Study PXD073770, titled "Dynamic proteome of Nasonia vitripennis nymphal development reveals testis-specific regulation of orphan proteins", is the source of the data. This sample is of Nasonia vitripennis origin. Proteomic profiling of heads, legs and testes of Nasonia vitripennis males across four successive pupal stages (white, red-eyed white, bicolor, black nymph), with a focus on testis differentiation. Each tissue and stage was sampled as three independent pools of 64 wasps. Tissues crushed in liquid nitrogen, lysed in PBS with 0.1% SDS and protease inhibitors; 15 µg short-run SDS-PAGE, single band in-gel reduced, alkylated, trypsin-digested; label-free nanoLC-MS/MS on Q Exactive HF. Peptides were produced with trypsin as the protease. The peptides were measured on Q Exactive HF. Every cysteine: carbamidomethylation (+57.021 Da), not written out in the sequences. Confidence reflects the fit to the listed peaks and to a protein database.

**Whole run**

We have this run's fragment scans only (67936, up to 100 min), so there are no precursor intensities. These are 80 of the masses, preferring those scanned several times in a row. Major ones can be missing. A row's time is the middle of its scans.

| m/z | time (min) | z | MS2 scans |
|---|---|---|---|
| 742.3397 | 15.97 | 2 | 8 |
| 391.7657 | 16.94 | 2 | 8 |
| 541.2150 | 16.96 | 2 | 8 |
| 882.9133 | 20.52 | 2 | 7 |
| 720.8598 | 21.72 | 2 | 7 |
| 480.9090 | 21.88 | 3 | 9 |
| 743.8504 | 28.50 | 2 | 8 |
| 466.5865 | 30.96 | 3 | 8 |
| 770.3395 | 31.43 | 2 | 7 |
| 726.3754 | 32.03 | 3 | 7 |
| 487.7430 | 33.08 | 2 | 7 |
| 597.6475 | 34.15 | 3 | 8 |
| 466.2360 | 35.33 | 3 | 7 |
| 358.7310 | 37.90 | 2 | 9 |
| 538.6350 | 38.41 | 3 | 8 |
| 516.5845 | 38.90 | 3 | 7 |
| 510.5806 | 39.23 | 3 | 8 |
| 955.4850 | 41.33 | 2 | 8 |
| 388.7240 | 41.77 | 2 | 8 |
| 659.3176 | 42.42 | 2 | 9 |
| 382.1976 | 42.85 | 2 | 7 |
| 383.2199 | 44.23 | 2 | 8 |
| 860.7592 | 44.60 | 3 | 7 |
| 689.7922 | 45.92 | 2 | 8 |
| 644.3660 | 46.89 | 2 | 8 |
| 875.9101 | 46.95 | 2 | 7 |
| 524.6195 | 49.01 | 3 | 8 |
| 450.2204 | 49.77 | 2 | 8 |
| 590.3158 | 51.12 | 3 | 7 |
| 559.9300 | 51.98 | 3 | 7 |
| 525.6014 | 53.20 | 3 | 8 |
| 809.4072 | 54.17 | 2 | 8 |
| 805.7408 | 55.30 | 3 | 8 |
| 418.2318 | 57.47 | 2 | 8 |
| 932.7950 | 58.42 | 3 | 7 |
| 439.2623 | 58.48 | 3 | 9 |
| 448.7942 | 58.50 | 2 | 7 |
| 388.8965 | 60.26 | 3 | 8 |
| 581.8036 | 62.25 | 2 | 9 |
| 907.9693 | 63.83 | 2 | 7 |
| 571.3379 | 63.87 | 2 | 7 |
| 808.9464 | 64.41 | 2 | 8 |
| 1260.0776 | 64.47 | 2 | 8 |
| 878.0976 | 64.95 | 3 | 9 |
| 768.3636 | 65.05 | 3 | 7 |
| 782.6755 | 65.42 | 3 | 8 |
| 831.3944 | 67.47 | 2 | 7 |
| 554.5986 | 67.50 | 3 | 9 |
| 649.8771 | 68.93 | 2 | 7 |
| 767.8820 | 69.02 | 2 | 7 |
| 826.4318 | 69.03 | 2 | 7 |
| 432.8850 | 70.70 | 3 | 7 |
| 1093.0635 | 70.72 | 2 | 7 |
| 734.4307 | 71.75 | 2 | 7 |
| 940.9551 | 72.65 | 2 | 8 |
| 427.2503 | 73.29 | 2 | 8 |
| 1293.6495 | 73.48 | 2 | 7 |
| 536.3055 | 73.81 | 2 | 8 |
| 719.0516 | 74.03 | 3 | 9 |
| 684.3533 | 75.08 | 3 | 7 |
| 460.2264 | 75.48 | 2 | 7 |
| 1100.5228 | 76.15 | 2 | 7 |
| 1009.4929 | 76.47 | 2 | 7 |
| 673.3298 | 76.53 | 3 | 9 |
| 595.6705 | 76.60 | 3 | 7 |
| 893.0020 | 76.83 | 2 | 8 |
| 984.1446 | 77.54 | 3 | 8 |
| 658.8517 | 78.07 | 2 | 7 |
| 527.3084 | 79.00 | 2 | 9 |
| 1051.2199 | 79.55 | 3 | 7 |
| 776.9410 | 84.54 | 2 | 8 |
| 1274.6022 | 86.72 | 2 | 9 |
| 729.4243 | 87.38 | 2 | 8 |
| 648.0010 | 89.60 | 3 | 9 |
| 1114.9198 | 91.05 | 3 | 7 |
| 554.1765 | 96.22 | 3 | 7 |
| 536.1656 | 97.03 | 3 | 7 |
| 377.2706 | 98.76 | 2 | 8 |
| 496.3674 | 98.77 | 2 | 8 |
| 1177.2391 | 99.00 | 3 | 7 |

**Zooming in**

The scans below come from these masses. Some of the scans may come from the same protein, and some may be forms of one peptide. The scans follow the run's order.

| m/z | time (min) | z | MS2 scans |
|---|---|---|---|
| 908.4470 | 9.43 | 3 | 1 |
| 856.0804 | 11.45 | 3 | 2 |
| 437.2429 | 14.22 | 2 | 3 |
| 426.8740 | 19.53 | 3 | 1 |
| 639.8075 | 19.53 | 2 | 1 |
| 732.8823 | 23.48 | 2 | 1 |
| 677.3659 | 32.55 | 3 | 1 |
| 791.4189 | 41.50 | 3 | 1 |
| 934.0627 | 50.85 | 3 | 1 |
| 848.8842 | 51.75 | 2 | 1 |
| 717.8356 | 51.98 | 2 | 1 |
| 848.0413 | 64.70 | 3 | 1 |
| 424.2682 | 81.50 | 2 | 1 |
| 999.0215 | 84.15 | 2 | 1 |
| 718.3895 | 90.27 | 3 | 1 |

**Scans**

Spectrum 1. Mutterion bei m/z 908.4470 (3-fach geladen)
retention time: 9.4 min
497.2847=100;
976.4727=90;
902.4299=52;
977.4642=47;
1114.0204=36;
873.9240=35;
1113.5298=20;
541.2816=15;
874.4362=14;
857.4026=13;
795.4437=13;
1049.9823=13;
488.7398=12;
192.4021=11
Labelled peaks: 497.2847 is y4; 873.9240 is y14++; 541.2816 is b4; 976.4727 is b9; 488.7398 is b9++; 857.4026 is b15++; 1113.5298 is b19++; 902.4299 is parent-NH3+++
Hits:
  RQQQPSGGHPQQQQQQQQQPPQR isolated at M+1 (confidence 0.45)
Source protein: Uncharacterized protein (A0A7M7GG08), if the peptide is right

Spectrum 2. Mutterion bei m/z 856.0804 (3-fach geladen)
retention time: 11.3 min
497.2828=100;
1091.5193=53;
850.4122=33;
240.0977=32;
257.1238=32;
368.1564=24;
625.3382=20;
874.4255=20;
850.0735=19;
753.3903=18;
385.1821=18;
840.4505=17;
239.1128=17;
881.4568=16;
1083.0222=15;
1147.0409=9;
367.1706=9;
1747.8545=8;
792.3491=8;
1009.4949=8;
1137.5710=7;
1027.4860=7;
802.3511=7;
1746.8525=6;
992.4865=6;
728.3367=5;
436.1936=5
Labelled peaks: 497.2828 is y4; 625.3382 is y5 +Q; 753.3903 is y6 +Q; 881.4568 is y7 +Q; 1137.5710 is y9 +QQ; 1746.8525 is y14; 1091.5193 is y19++; 257.1238 is b2 +QQ; 385.1821 is b3 +Q; 992.4865 is y8-NH3; 1083.0222 is y19-NH3++; 1147.0409 is y20-NH3++; 239.1128 is b2-H2O; 240.0977 is b2-NH3; 367.1706 is b3-H2O; 368.1564 is b3-NH3; 802.3511 is b8-H2O; 850.0735 is parent-H2O+++; 850.4122 is parent-NH3+++; 436.1936 is int(PSGGH); 1747.8545 is y14 isotope
Hits:
  QQQPSGGHPQQQQQQQQQPPQR (confidence 0.90)
Source protein: Uncharacterized protein (A0A7M7GG08)

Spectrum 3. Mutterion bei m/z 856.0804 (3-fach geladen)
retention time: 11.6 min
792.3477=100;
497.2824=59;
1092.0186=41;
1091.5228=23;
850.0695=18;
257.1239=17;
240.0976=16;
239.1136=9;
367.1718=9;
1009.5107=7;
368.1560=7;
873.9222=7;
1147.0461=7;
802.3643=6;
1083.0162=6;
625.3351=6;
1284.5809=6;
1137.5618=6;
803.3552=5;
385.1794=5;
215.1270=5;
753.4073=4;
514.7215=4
The same precursor as scan 2 and at about the same time. Recurring here: scan 2's b2, b3, y4, y5, y6, y9 and y19++.
Labelled peaks: 497.2824 is y4; 625.3351 is y5 +Q; 753.4073 is y6 +Q; 1009.5107 is y8 +QQ; 1137.5618 is y9 +Q; 873.9222 is y14++; 1091.5228 is y19++; 257.1239 is b2 +QQ; 385.1794 is b3 +Q; 1083.0162 is y19-NH3++; 1147.0461 is y20-NH3++; 239.1136 is b2-H2O; 240.0976 is b2-NH3; 367.1718 is b3-H2O; 368.1560 is b3-NH3; 802.3643 is b8-H2O; 803.3552 is b8-NH3; 514.7215 is b10-NH3++; 1284.5809 is b12-NH3; 850.0695 is parent-H2O+++; 1092.0186 is y19++ isotope
Hits:
  QQQPSGGHPQQQQQQQQQPPQR (confidence 0.90)
Source protein: Uncharacterized protein (A0A7M7GG08)

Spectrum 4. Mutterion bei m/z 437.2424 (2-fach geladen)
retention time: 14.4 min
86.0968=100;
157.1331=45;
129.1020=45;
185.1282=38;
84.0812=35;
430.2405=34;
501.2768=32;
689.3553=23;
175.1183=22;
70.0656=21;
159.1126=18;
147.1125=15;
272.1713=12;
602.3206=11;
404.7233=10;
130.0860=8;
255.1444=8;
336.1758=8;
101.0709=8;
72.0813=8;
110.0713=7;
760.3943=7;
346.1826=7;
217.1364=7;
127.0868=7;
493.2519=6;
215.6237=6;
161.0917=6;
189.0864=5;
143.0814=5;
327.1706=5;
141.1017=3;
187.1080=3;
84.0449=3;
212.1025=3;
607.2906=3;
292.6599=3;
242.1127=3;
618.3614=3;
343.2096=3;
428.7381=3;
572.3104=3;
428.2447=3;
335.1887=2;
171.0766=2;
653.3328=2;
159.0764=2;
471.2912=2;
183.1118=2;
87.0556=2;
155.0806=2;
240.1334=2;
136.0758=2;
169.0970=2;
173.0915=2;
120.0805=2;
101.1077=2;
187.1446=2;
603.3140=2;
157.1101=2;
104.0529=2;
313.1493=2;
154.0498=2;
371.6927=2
Labelled peaks: 175.1183 is y1 +R; 272.1713 is y2 +P; 343.2096 is y3 +A; 430.2405 is y4 +S; 215.6237 is y4++; 501.2768 is y5 +A; 689.3553 is y7 +ST; 760.3943 is y8 +A; 185.1282 is b2 +LA; 157.1101 is y1-H2O; 255.1444 is y2-NH3; 292.6599 is y6-H2O++; 336.1758 is y7-H2O++; 371.6927 is y8-H2O++; 157.1331 is a2; 141.1017 is int(AP-CO); 155.0806 is int(TA-H2O); 159.0764 is int(AS); 161.0917 is int(ST-CO); 169.0970 is int(AP); 171.0766 is int(ST-H2O); 173.0915 is int(TA); 189.0864 is int(ST); 70.0656 is P immonium; 86.0968 is L/I immonium
Hits:
  LASTASAPR (confidence 0.99)
Source protein: Uncharacterized protein (A0A7M7GG08)

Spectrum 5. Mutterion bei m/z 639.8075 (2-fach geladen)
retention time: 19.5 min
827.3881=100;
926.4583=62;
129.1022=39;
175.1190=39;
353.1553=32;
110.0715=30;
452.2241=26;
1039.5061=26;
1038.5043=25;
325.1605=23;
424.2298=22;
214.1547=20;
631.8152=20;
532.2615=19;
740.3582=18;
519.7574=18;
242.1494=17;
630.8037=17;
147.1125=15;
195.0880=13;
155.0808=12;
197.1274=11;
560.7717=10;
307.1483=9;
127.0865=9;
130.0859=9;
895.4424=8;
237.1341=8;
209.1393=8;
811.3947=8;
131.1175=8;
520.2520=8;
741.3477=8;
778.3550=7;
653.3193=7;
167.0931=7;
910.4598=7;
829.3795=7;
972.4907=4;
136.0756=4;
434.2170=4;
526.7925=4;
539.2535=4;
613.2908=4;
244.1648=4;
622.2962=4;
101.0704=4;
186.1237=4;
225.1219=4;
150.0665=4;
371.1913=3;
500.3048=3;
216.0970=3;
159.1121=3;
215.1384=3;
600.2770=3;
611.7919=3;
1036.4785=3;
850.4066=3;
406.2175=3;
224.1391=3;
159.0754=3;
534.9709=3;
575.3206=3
Labelled peaks: 175.1190 is y1 +R; 653.3193 is y5; 740.3582 is y6 +S; 827.3881 is y7 +S; 926.4583 is y8 +V; 532.2615 is y9++ +H; 560.7717 is y10++ +G; 159.0754 is b2 +GT; 216.0970 is b3 +G; 353.1553 is b4 +H; 452.2241 is b5 +V; 539.2535 is b6 +S; 434.2170 is b5-H2O; 325.1605 is a4; 424.2298 is a5; 630.8037 is parent-H2O++; 167.0931 is int(GH-CO); 195.0880 is int(GH); 209.1393 is int(HV-CO); 237.1341 is int(HV); 110.0715 is H immonium; 136.0756 is Y immonium
Hits:
  GTGHVSSSYIDR (confidence 0.99)
Source protein: WH1 domain-containing protein (100116286, A0A7M7HCE1)

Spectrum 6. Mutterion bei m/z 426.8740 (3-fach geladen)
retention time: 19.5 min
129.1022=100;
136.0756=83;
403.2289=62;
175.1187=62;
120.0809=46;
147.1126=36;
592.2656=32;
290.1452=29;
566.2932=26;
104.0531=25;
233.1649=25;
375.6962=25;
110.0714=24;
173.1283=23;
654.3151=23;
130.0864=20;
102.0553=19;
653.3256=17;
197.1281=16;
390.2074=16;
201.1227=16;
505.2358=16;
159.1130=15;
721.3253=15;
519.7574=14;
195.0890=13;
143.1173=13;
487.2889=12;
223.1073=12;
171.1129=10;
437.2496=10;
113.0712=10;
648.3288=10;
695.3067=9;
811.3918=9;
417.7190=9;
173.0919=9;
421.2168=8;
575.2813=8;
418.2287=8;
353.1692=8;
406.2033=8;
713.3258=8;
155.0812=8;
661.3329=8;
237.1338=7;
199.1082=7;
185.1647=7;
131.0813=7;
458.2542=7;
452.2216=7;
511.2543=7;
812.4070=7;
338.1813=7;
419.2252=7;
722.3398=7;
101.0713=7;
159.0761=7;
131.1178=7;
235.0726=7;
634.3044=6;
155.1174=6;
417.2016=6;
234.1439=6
The same neutral mass as scan 5, at another charge and at about the same time. Shared peaks include that scan's b2, b5, y1 and y5.
Labelled peaks: 175.1187 is y1 +R; 290.1452 is y2 +D; 403.2289 is y3 +I; 566.2932 is y4 +Y; 653.3256 is y5 +S; 159.0761 is b2 +GT; 452.2216 is b5 +GHV; 713.3258 is b8 +SSS; 722.3398 is y6-H2O; 695.3067 is b8-H2O; 131.0813 is a2; 110.0714 is H immonium; 136.0756 is Y immonium
Hits:
  GTGHVSSSYIDR (confidence 0.99)
Source protein: WH1 domain-containing protein (100116286, A0A7M7HCE1)

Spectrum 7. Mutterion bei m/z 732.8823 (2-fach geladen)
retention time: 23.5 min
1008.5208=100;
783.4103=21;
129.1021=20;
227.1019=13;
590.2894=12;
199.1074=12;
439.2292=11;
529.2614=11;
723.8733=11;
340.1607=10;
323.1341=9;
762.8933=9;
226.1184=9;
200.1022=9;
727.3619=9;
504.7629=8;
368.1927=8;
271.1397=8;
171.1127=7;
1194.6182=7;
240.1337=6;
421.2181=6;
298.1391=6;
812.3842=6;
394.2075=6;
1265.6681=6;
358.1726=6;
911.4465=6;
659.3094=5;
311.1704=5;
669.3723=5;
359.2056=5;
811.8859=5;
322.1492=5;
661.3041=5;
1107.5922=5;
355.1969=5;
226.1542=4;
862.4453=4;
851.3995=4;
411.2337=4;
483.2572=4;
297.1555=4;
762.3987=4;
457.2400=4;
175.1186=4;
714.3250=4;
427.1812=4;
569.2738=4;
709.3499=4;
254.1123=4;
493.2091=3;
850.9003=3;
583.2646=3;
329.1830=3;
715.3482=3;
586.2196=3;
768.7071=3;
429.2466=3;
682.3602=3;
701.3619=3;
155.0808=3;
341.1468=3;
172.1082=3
Labelled peaks: 175.1186 is y1 +R; 359.2056 is y3 +PS; 783.4103 is y7; 1008.5208 is y9 +PQ; 504.7629 is y9++; 1107.5922 is y10 +V; 1194.6182 is y11 +S; 1265.6681 is y12 +A; 200.1022 is b2 +QA; 271.1397 is b3 +A; 358.1726 is b4 +S; 457.2400 is b5 +V; 682.3602 is b7 +PQ; 254.1123 is b3-NH3; 340.1607 is b4-H2O; 341.1468 is b4-NH3; 439.2292 is b5-H2O; 172.1082 is a2; 429.2466 is a5; 723.8733 is parent-H2O++; 226.1184 is int(PQ); 297.1555 is int(QPA); 329.1830 is int(AASV); 355.1969 is int(ASVP); 394.2075 is int(PQPA)
Hits:
  QAASVPQPAQQPSR (confidence 0.99)
Source protein: Uncharacterized protein (A0A7M7GG08)

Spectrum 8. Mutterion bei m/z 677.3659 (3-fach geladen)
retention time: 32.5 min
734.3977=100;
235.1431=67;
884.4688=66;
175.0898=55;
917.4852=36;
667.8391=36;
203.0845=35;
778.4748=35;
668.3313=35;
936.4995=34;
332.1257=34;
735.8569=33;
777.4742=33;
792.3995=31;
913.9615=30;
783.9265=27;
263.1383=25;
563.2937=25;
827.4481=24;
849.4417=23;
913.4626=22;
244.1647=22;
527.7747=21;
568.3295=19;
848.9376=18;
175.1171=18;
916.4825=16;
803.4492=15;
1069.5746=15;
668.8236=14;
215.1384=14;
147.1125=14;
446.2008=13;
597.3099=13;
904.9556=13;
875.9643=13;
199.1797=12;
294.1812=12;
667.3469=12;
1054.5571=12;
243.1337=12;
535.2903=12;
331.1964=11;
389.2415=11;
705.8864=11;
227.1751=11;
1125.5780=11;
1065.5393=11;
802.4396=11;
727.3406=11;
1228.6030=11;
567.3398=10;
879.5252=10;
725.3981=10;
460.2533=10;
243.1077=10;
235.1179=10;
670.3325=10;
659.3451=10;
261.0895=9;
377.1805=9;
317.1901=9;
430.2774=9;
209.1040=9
Labelled peaks: 147.1125 is y1 +K; 244.1647 is y2 +P; 331.1964 is y3 +S; 568.3295 is y10++; 705.8864 is y13++ +SST; 734.3977 is y14++ +G; 783.9265 is y15++ +V; 827.4481 is y16++ +S; 884.4688 is y17++ +N; 263.1383 is b2 +YV; 377.1805 is b3 +N; 725.3981 is y14-H2O++; 446.2008 is b4-H2O; 1228.6030 is b12-NH3; 235.1431 is a2
Hits:
  YVNSVGSSTPRPQVVQSPK (confidence 0.90)
Source protein: Uncharacterized protein (A0A7M7GG08)
Probably mixed in: AMEIINQYEPNKHNAQK, charge 3, m/z 676.67; its peaks: 203.0845 is b2; 332.1257 is b3; 460.2533 is y4; 597.3099 is y5; 936.4995 is y8; 1065.5393 is y9

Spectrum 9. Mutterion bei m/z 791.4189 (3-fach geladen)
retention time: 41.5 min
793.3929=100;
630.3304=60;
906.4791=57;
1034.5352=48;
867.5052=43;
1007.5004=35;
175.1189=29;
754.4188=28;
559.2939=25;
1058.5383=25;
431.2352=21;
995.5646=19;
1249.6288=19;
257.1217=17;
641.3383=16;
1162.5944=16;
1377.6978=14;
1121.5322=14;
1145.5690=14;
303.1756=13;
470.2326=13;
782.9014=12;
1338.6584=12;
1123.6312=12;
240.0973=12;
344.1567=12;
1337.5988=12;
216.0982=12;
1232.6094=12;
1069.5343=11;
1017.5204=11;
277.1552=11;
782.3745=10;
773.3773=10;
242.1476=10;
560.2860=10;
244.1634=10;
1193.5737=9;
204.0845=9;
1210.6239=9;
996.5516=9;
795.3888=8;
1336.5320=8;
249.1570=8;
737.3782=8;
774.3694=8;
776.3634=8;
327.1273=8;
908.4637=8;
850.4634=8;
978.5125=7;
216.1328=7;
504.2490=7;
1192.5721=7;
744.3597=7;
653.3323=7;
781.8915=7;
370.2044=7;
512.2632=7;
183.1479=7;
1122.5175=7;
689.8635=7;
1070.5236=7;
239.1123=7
Labelled peaks: 175.1189 is y1 +R; 303.1756 is y2 +Q; 431.2352 is y3 +Q; 559.2939 is y4 +Q; 630.3304 is y5 +A; 793.3929 is y6 +Y; 906.4791 is y7 +L; 1034.5352 is y8 +Q; 1162.5944 is y9 +Q; 1249.6288 is y10 +S; 1377.6978 is y11 +Q; 1058.5383 is y17++; 641.3383 is b5; 754.4188 is b6 +L; 867.5052 is b7 +L; 995.5646 is b8 +Q; 776.3634 is y6-NH3; 1145.5690 is y9-NH3; 1232.6094 is y10-NH3; 216.0982 is int(QS); 242.1476 is int(QL); 249.1570 is int(LY-CO); 257.1217 is int(QQ); 277.1552 is int(LY); 344.1567 is int(QQS)
Hits:
  KQQQQLLQQSQQLYAQQQR (confidence 0.99)
Source protein: Uncharacterized protein (A0A7M7GG08)

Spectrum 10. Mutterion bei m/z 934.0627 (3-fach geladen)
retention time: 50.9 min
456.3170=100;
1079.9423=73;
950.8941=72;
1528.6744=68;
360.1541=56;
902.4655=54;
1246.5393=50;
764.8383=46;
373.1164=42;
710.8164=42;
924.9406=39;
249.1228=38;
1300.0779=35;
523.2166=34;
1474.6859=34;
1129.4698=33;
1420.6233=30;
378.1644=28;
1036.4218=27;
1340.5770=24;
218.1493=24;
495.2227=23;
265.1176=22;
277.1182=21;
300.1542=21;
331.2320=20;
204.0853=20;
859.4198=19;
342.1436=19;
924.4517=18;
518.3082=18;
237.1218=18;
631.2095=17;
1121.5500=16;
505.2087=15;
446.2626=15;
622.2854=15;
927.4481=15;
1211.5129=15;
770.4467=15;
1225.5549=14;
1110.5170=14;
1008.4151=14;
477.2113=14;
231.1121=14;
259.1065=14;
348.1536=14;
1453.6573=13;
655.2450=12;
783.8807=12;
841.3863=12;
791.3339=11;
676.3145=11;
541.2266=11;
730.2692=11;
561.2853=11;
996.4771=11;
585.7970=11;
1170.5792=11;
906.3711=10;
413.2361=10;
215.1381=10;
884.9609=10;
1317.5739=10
Labelled peaks: 218.1493 is y2 +AK; 331.2320 is y3 +L; 446.2626 is y4 +D; 561.2853 is y5 +D; 676.3145 is y6 +D; 791.3339 is y7 +D; 906.3711 is y8 +D; 1246.5393 is y11 +PKD; 1317.5739 is y12 +A; 1528.6744 is y14 +PN; 764.8383 is y14++; 950.8941 is y17++ +PCD; 1036.4218 is y19++ +GN; 1079.9423 is y20++ +S; 1129.4698 is y21++ +V; 277.1182 is b2 +EF; 378.1644 is b3 +T; 541.2266 is b4 +Y; 259.1065 is b2-H2O; 360.1541 is b3-H2O; 523.2166 is b4-H2O; 622.2854 is b5-H2O; 249.1228 is a2; 237.1218 is int(TY-CO); 265.1176 is int(TY); 300.1542 is int(DLA); 373.1164 is int(PCD); 655.2450 is int(PCDPNA)
Hits:
  EFTYVSGNPCDPNAPKDDDDDDLAK isolated at M+2 (confidence 0.99)
Source protein: Uncharacterized protein (A0A7M7GG08)

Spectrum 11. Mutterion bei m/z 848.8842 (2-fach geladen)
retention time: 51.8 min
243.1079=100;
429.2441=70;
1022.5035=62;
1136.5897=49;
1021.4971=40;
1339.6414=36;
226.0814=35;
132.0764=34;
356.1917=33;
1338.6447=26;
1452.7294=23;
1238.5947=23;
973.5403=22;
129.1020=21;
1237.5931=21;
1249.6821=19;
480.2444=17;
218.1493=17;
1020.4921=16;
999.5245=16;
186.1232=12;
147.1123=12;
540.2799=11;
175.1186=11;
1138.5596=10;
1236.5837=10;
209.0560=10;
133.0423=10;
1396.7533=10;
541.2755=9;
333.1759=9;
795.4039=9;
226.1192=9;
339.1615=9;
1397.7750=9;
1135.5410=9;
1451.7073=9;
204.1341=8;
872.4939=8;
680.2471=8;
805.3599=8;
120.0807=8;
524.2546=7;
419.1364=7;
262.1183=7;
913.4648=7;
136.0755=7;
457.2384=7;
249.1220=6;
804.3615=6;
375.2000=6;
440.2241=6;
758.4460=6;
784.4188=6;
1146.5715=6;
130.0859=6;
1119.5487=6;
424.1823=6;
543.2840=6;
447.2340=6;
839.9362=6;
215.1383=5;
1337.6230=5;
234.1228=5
Labelled peaks: 147.1123 is y1 +K; 204.1341 is y2 +G; 429.2441 is y4 +PQ; 784.4188 is y7 +NLQ; 999.5245 is y9 +SQ; 1146.5715 is y10 +F; 129.1020 is y1-H2O; 130.0859 is y1-NH3; 540.2799 is y5-NH3; 419.1364 is b3-H2O; 680.2471 is b5-H2O; 249.1220 is a2; 120.0807 is F immonium; 133.0423 is C(cam) immonium
Hits:
  EFCNFSQNLQPQGK (confidence 0.90)
Source protein: WH1 domain-containing protein (100116286, A0A7M7HCE1)
Probably mixed in: GKNFLYTNGNSVIIR, charge 2, m/z 848.46; its peaks: 175.1186 is y1; 186.1232 is b2; 447.2340 is b4; 758.4460 is y7; 872.4939 is y8; 973.5403 is y9; 1249.6821 is y11; 1396.7533 is y12

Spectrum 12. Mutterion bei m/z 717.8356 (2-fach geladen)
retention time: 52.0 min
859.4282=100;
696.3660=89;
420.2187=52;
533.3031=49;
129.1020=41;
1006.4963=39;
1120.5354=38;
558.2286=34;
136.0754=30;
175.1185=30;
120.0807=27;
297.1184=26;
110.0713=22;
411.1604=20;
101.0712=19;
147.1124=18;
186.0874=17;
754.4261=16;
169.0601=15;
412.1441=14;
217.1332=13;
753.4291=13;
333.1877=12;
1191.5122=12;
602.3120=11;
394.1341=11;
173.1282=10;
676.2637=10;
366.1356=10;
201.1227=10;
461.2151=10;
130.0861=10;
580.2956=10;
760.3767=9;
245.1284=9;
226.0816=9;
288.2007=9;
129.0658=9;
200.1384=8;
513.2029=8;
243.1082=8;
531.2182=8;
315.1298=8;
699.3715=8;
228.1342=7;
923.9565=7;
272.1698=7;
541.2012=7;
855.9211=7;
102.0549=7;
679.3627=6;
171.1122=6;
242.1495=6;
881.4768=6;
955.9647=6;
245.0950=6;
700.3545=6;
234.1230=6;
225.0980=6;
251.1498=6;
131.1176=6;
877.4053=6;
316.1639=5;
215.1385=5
Labelled peaks: 175.1185 is y1 +R; 333.1877 is y3 +SA; 420.2187 is y4 +S; 533.3031 is y5 +I; 696.3660 is y6 +Y; 859.4282 is y7 +Y; 1006.4963 is y8 +F; 1120.5354 is y9 +N; 315.1298 is b3 +EGQ; 316.1639 is y3-NH3; 169.0601 is b2-H2O; 297.1184 is b3-H2O; 411.1604 is b4-H2O; 412.1441 is b4-NH3; 558.2286 is b5-H2O; 102.0549 is a1; 173.1282 is int(IS-CO); 186.0874 is int(GQ); 201.1227 is int(IS); 243.1082 is int(QN); 101.0712 is Q immonium; 120.0807 is F immonium; 136.0754 is Y immonium
Hits:
  EGQNFYYISSAR (confidence 0.99)
Source protein: Uncharacterized protein (A0A7M7GG08)

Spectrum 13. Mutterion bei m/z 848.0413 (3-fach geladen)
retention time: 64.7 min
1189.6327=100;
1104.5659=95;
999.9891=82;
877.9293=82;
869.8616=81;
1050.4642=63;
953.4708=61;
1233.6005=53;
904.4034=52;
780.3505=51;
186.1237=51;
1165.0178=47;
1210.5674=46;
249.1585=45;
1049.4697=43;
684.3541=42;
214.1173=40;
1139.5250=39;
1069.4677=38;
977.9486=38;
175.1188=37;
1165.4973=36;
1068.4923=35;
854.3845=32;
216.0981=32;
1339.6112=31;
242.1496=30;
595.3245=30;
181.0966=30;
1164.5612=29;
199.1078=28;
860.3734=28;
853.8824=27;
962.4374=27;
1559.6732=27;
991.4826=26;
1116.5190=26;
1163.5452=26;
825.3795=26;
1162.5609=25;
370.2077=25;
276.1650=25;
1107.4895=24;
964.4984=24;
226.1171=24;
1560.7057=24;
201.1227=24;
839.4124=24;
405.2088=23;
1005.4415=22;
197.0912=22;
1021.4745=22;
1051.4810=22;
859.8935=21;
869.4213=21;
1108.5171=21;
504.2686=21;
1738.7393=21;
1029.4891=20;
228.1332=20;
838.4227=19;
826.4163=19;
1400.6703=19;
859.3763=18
Labelled peaks: 175.1188 is y1 +R; 276.1650 is y2 +T; 405.2088 is y3 +E; 953.4708 is y8; 1068.4923 is y9 +D; 1139.5250 is y10 +A; 1210.5674 is y11 +A; 1339.6112 is y12 +E; 1559.6732 is y14 +GY; 780.3505 is y14++; 853.8824 is y15++ +F; 904.4034 is y16++ +T; 977.9486 is y17++ +F; 1021.4745 is y18++ +S; 1107.4895 is y20++ +DG; 1165.0178 is y21++ +D; 214.1173 is b2 +VN; 1069.4677 is b20++; 1050.4642 is y9-H2O; 1051.4810 is y9-NH3; 197.0912 is b2-NH3; 186.1237 is a2; 854.3845 is y15++ isotope
Hits:
  VNDDGSFTFGYEAADGSFKEETR (confidence 0.99)
Source protein: Uncharacterized protein (A0A7M7GG08)

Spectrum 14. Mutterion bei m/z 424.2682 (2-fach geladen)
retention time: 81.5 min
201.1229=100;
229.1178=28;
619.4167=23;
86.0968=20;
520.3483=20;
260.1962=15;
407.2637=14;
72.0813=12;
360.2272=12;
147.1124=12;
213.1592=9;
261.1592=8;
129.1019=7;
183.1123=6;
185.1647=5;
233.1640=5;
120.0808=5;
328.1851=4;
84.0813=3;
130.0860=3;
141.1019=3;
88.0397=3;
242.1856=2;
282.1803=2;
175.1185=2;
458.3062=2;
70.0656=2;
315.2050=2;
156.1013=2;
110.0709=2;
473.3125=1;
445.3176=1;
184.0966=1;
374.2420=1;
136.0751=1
Labelled peaks: 147.1124 is y1 +K; 260.1962 is y2 +L; 407.2637 is y3 +F; 520.3483 is y4 +L; 619.4167 is y5 +V; 229.1178 is b2 +DL; 328.1851 is b3 +V; 129.1019 is y1-H2O; 130.0860 is y1-NH3; 242.1856 is y2-H2O; 88.0397 is a1; 201.1229 is a2; 185.1647 is int(LV-CO); 213.1592 is int(LV); 233.1640 is int(LF-CO); 261.1592 is int(LF); 360.2272 is int(VLF); 374.2420 is int(LFL); 473.3125 is int(LVLF); 72.0813 is V immonium; 84.0813 is K-NH3 immonium; 86.0968 is L/I immonium; 120.0808 is F immonium
Hits:
  DLVLFLK (confidence 0.99)
Source protein: WH1 domain-containing protein (100116286, A0A7M7HCE1)

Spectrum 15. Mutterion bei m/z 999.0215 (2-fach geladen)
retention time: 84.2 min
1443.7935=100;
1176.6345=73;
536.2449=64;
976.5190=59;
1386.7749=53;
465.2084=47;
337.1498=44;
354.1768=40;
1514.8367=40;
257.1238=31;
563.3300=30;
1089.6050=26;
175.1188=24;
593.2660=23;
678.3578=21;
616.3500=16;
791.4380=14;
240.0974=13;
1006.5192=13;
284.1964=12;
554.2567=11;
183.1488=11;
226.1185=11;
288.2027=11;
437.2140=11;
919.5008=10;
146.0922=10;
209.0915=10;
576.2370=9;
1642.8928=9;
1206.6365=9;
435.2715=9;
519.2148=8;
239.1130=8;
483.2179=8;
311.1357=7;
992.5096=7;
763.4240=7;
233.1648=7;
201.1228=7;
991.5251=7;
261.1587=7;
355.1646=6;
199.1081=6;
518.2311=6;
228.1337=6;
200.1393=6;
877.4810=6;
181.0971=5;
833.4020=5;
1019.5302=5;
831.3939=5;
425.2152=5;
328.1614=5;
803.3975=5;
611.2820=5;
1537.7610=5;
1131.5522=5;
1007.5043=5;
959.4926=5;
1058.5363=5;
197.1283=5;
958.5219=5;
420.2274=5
Labelled peaks: 175.1188 is y1 +R; 288.2027 is y2 +L; 435.2715 is y3 +F; 563.3300 is y4 +Q; 678.3578 is y5 +D; 791.4380 is y6 +I; 919.5008 is y7 +Q; 976.5190 is y8 +G; 1089.6050 is y9 +L; 1176.6345 is y10 +S; 1386.7749 is y12 +PI; 1443.7935 is y13 +G; 1514.8367 is y14 +A; 1642.8928 is y15 +Q; 355.1646 is b3 +EPQ; 483.2179 is b4 +Q; 554.2567 is b5 +A; 611.2820 is b6 +G; 959.4926 is y8-NH3; 209.0915 is b2-H2O; 337.1498 is b3-H2O; 465.2084 is b4-H2O; 536.2449 is b5-H2O; 593.2660 is b6-H2O; 803.3975 is b8-H2O; 199.1081 is a2; 201.1228 is int(IS); 226.1185 is int(PQ); 233.1648 is int(FL-CO); 257.1238 is int(QQ); 261.1587 is int(FL); 328.1614 is int(QQA); 354.1768 is int(PQQ); 425.2152 is int(PQQA)
Hits:
  EPQQAGPISLGQIDQFLR (confidence 0.99)
Source protein: Uncharacterized protein (A0A7M7GG08)

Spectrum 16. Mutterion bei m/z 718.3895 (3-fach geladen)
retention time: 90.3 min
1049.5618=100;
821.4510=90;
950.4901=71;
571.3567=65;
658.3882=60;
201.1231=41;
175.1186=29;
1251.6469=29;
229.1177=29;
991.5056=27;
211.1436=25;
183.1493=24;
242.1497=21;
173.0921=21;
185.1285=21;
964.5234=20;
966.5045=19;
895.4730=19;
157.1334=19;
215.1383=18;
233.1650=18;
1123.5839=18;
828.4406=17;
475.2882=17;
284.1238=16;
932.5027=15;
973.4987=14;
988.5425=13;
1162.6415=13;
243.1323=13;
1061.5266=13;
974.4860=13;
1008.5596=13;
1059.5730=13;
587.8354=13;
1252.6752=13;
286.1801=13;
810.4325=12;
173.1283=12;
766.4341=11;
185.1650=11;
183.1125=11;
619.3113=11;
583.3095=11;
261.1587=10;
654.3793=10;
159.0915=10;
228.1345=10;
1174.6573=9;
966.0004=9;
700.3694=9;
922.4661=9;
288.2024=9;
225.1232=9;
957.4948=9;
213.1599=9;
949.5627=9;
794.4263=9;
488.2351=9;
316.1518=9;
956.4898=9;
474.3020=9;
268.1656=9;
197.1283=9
Labelled peaks: 175.1186 is y1 +R; 288.2024 is y2 +I; 474.3020 is y4 +SV; 571.3567 is y5 +P; 286.1801 is y5++; 658.3882 is y6 +S; 821.4510 is y7 +Y; 950.4901 is y8 +E; 1049.5618 is y9 +V; 1162.6415 is y10 +I; 173.0921 is b2 +TA; 488.2351 is b5 +SID; 828.4406 is b8 +ILN; 991.5056 is b9 +Y; 583.3095 is b6-H2O; 810.4325 is b8-H2O; 973.4987 is b9-H2O; 974.4860 is b9-NH3; 173.1283 is int(SI-CO); 183.1125 is int(SI-H2O); 185.1650 is int(IV-CO); 201.1231 is int(SI); 213.1599 is int(IV); 228.1345 is int(LN); 229.1177 is int(ID); 316.1518 is int(SID)
Hits:
  TASIDILNYIVEYSPSVIR (confidence 0.99)
Source protein: WH1 domain-containing protein (100116286, A0A7M7HCE1)

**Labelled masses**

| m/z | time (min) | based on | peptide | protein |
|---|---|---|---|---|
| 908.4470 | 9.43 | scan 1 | RQQQPSGGHPQQQQQQQQQPPQR isolated at M+1 (only a guess) | Uncharacterized protein (A0A7M7GG08), if the peptide is right |
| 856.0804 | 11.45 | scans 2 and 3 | QQQPSGGHPQQQQQQQQQPPQR | Uncharacterized protein (A0A7M7GG08) |
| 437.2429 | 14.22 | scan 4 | LASTASAPR | Uncharacterized protein (A0A7M7GG08) |
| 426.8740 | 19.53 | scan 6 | GTGHVSSSYIDR | WH1 domain-containing protein (A0A7M7HCE1) |
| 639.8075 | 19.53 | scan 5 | GTGHVSSSYIDR | WH1 domain-containing protein (A0A7M7HCE1) |
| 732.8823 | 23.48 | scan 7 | QAASVPQPAQQPSR | Uncharacterized protein (A0A7M7GG08) |
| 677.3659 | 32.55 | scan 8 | YVNSVGSSTPRPQVVQSPK | Uncharacterized protein (A0A7M7GG08) |
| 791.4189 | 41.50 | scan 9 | KQQQQLLQQSQQLYAQQQR | Uncharacterized protein (A0A7M7GG08) |
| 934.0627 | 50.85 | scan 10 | EFTYVSGNPCDPNAPKDDDDDDLAK isolated at M+2 | Uncharacterized protein (A0A7M7GG08) |
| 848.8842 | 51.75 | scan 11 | EFCNFSQNLQPQGK | WH1 domain-containing protein (A0A7M7HCE1) |
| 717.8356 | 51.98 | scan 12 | EGQNFYYISSAR | Uncharacterized protein (A0A7M7GG08) |
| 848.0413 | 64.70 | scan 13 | VNDDGSFTFGYEAADGSFKEETR | Uncharacterized protein (A0A7M7GG08) |
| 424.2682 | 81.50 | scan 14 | DLVLFLK | WH1 domain-containing protein (A0A7M7HCE1) |
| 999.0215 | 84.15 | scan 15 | EPQQAGPISLGQIDQFLR | Uncharacterized protein (A0A7M7GG08) |
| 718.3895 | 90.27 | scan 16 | TASIDILNYIVEYSPSVIR | WH1 domain-containing protein (A0A7M7HCE1) |

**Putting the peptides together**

- Scans 2, 3, 4, 7, 8, 9, 10, 12, 13 and 15: 9 peptides of Uncharacterized protein (A0A7M7GG08). These scans cover residues 87-109, 130-154, 252-260, 356-374, 449-462, 475-493, 495-516 and 527-556 of its 562 residues. Scan 1 may belong here too.
- Scans 5, 6, 11, 14 and 16: 4 peptides of WH1 domain-containing protein (100116286, A0A7M7HCE1). These scans cover residues 23-34, 332-352 and 381-399 of its 843 residues.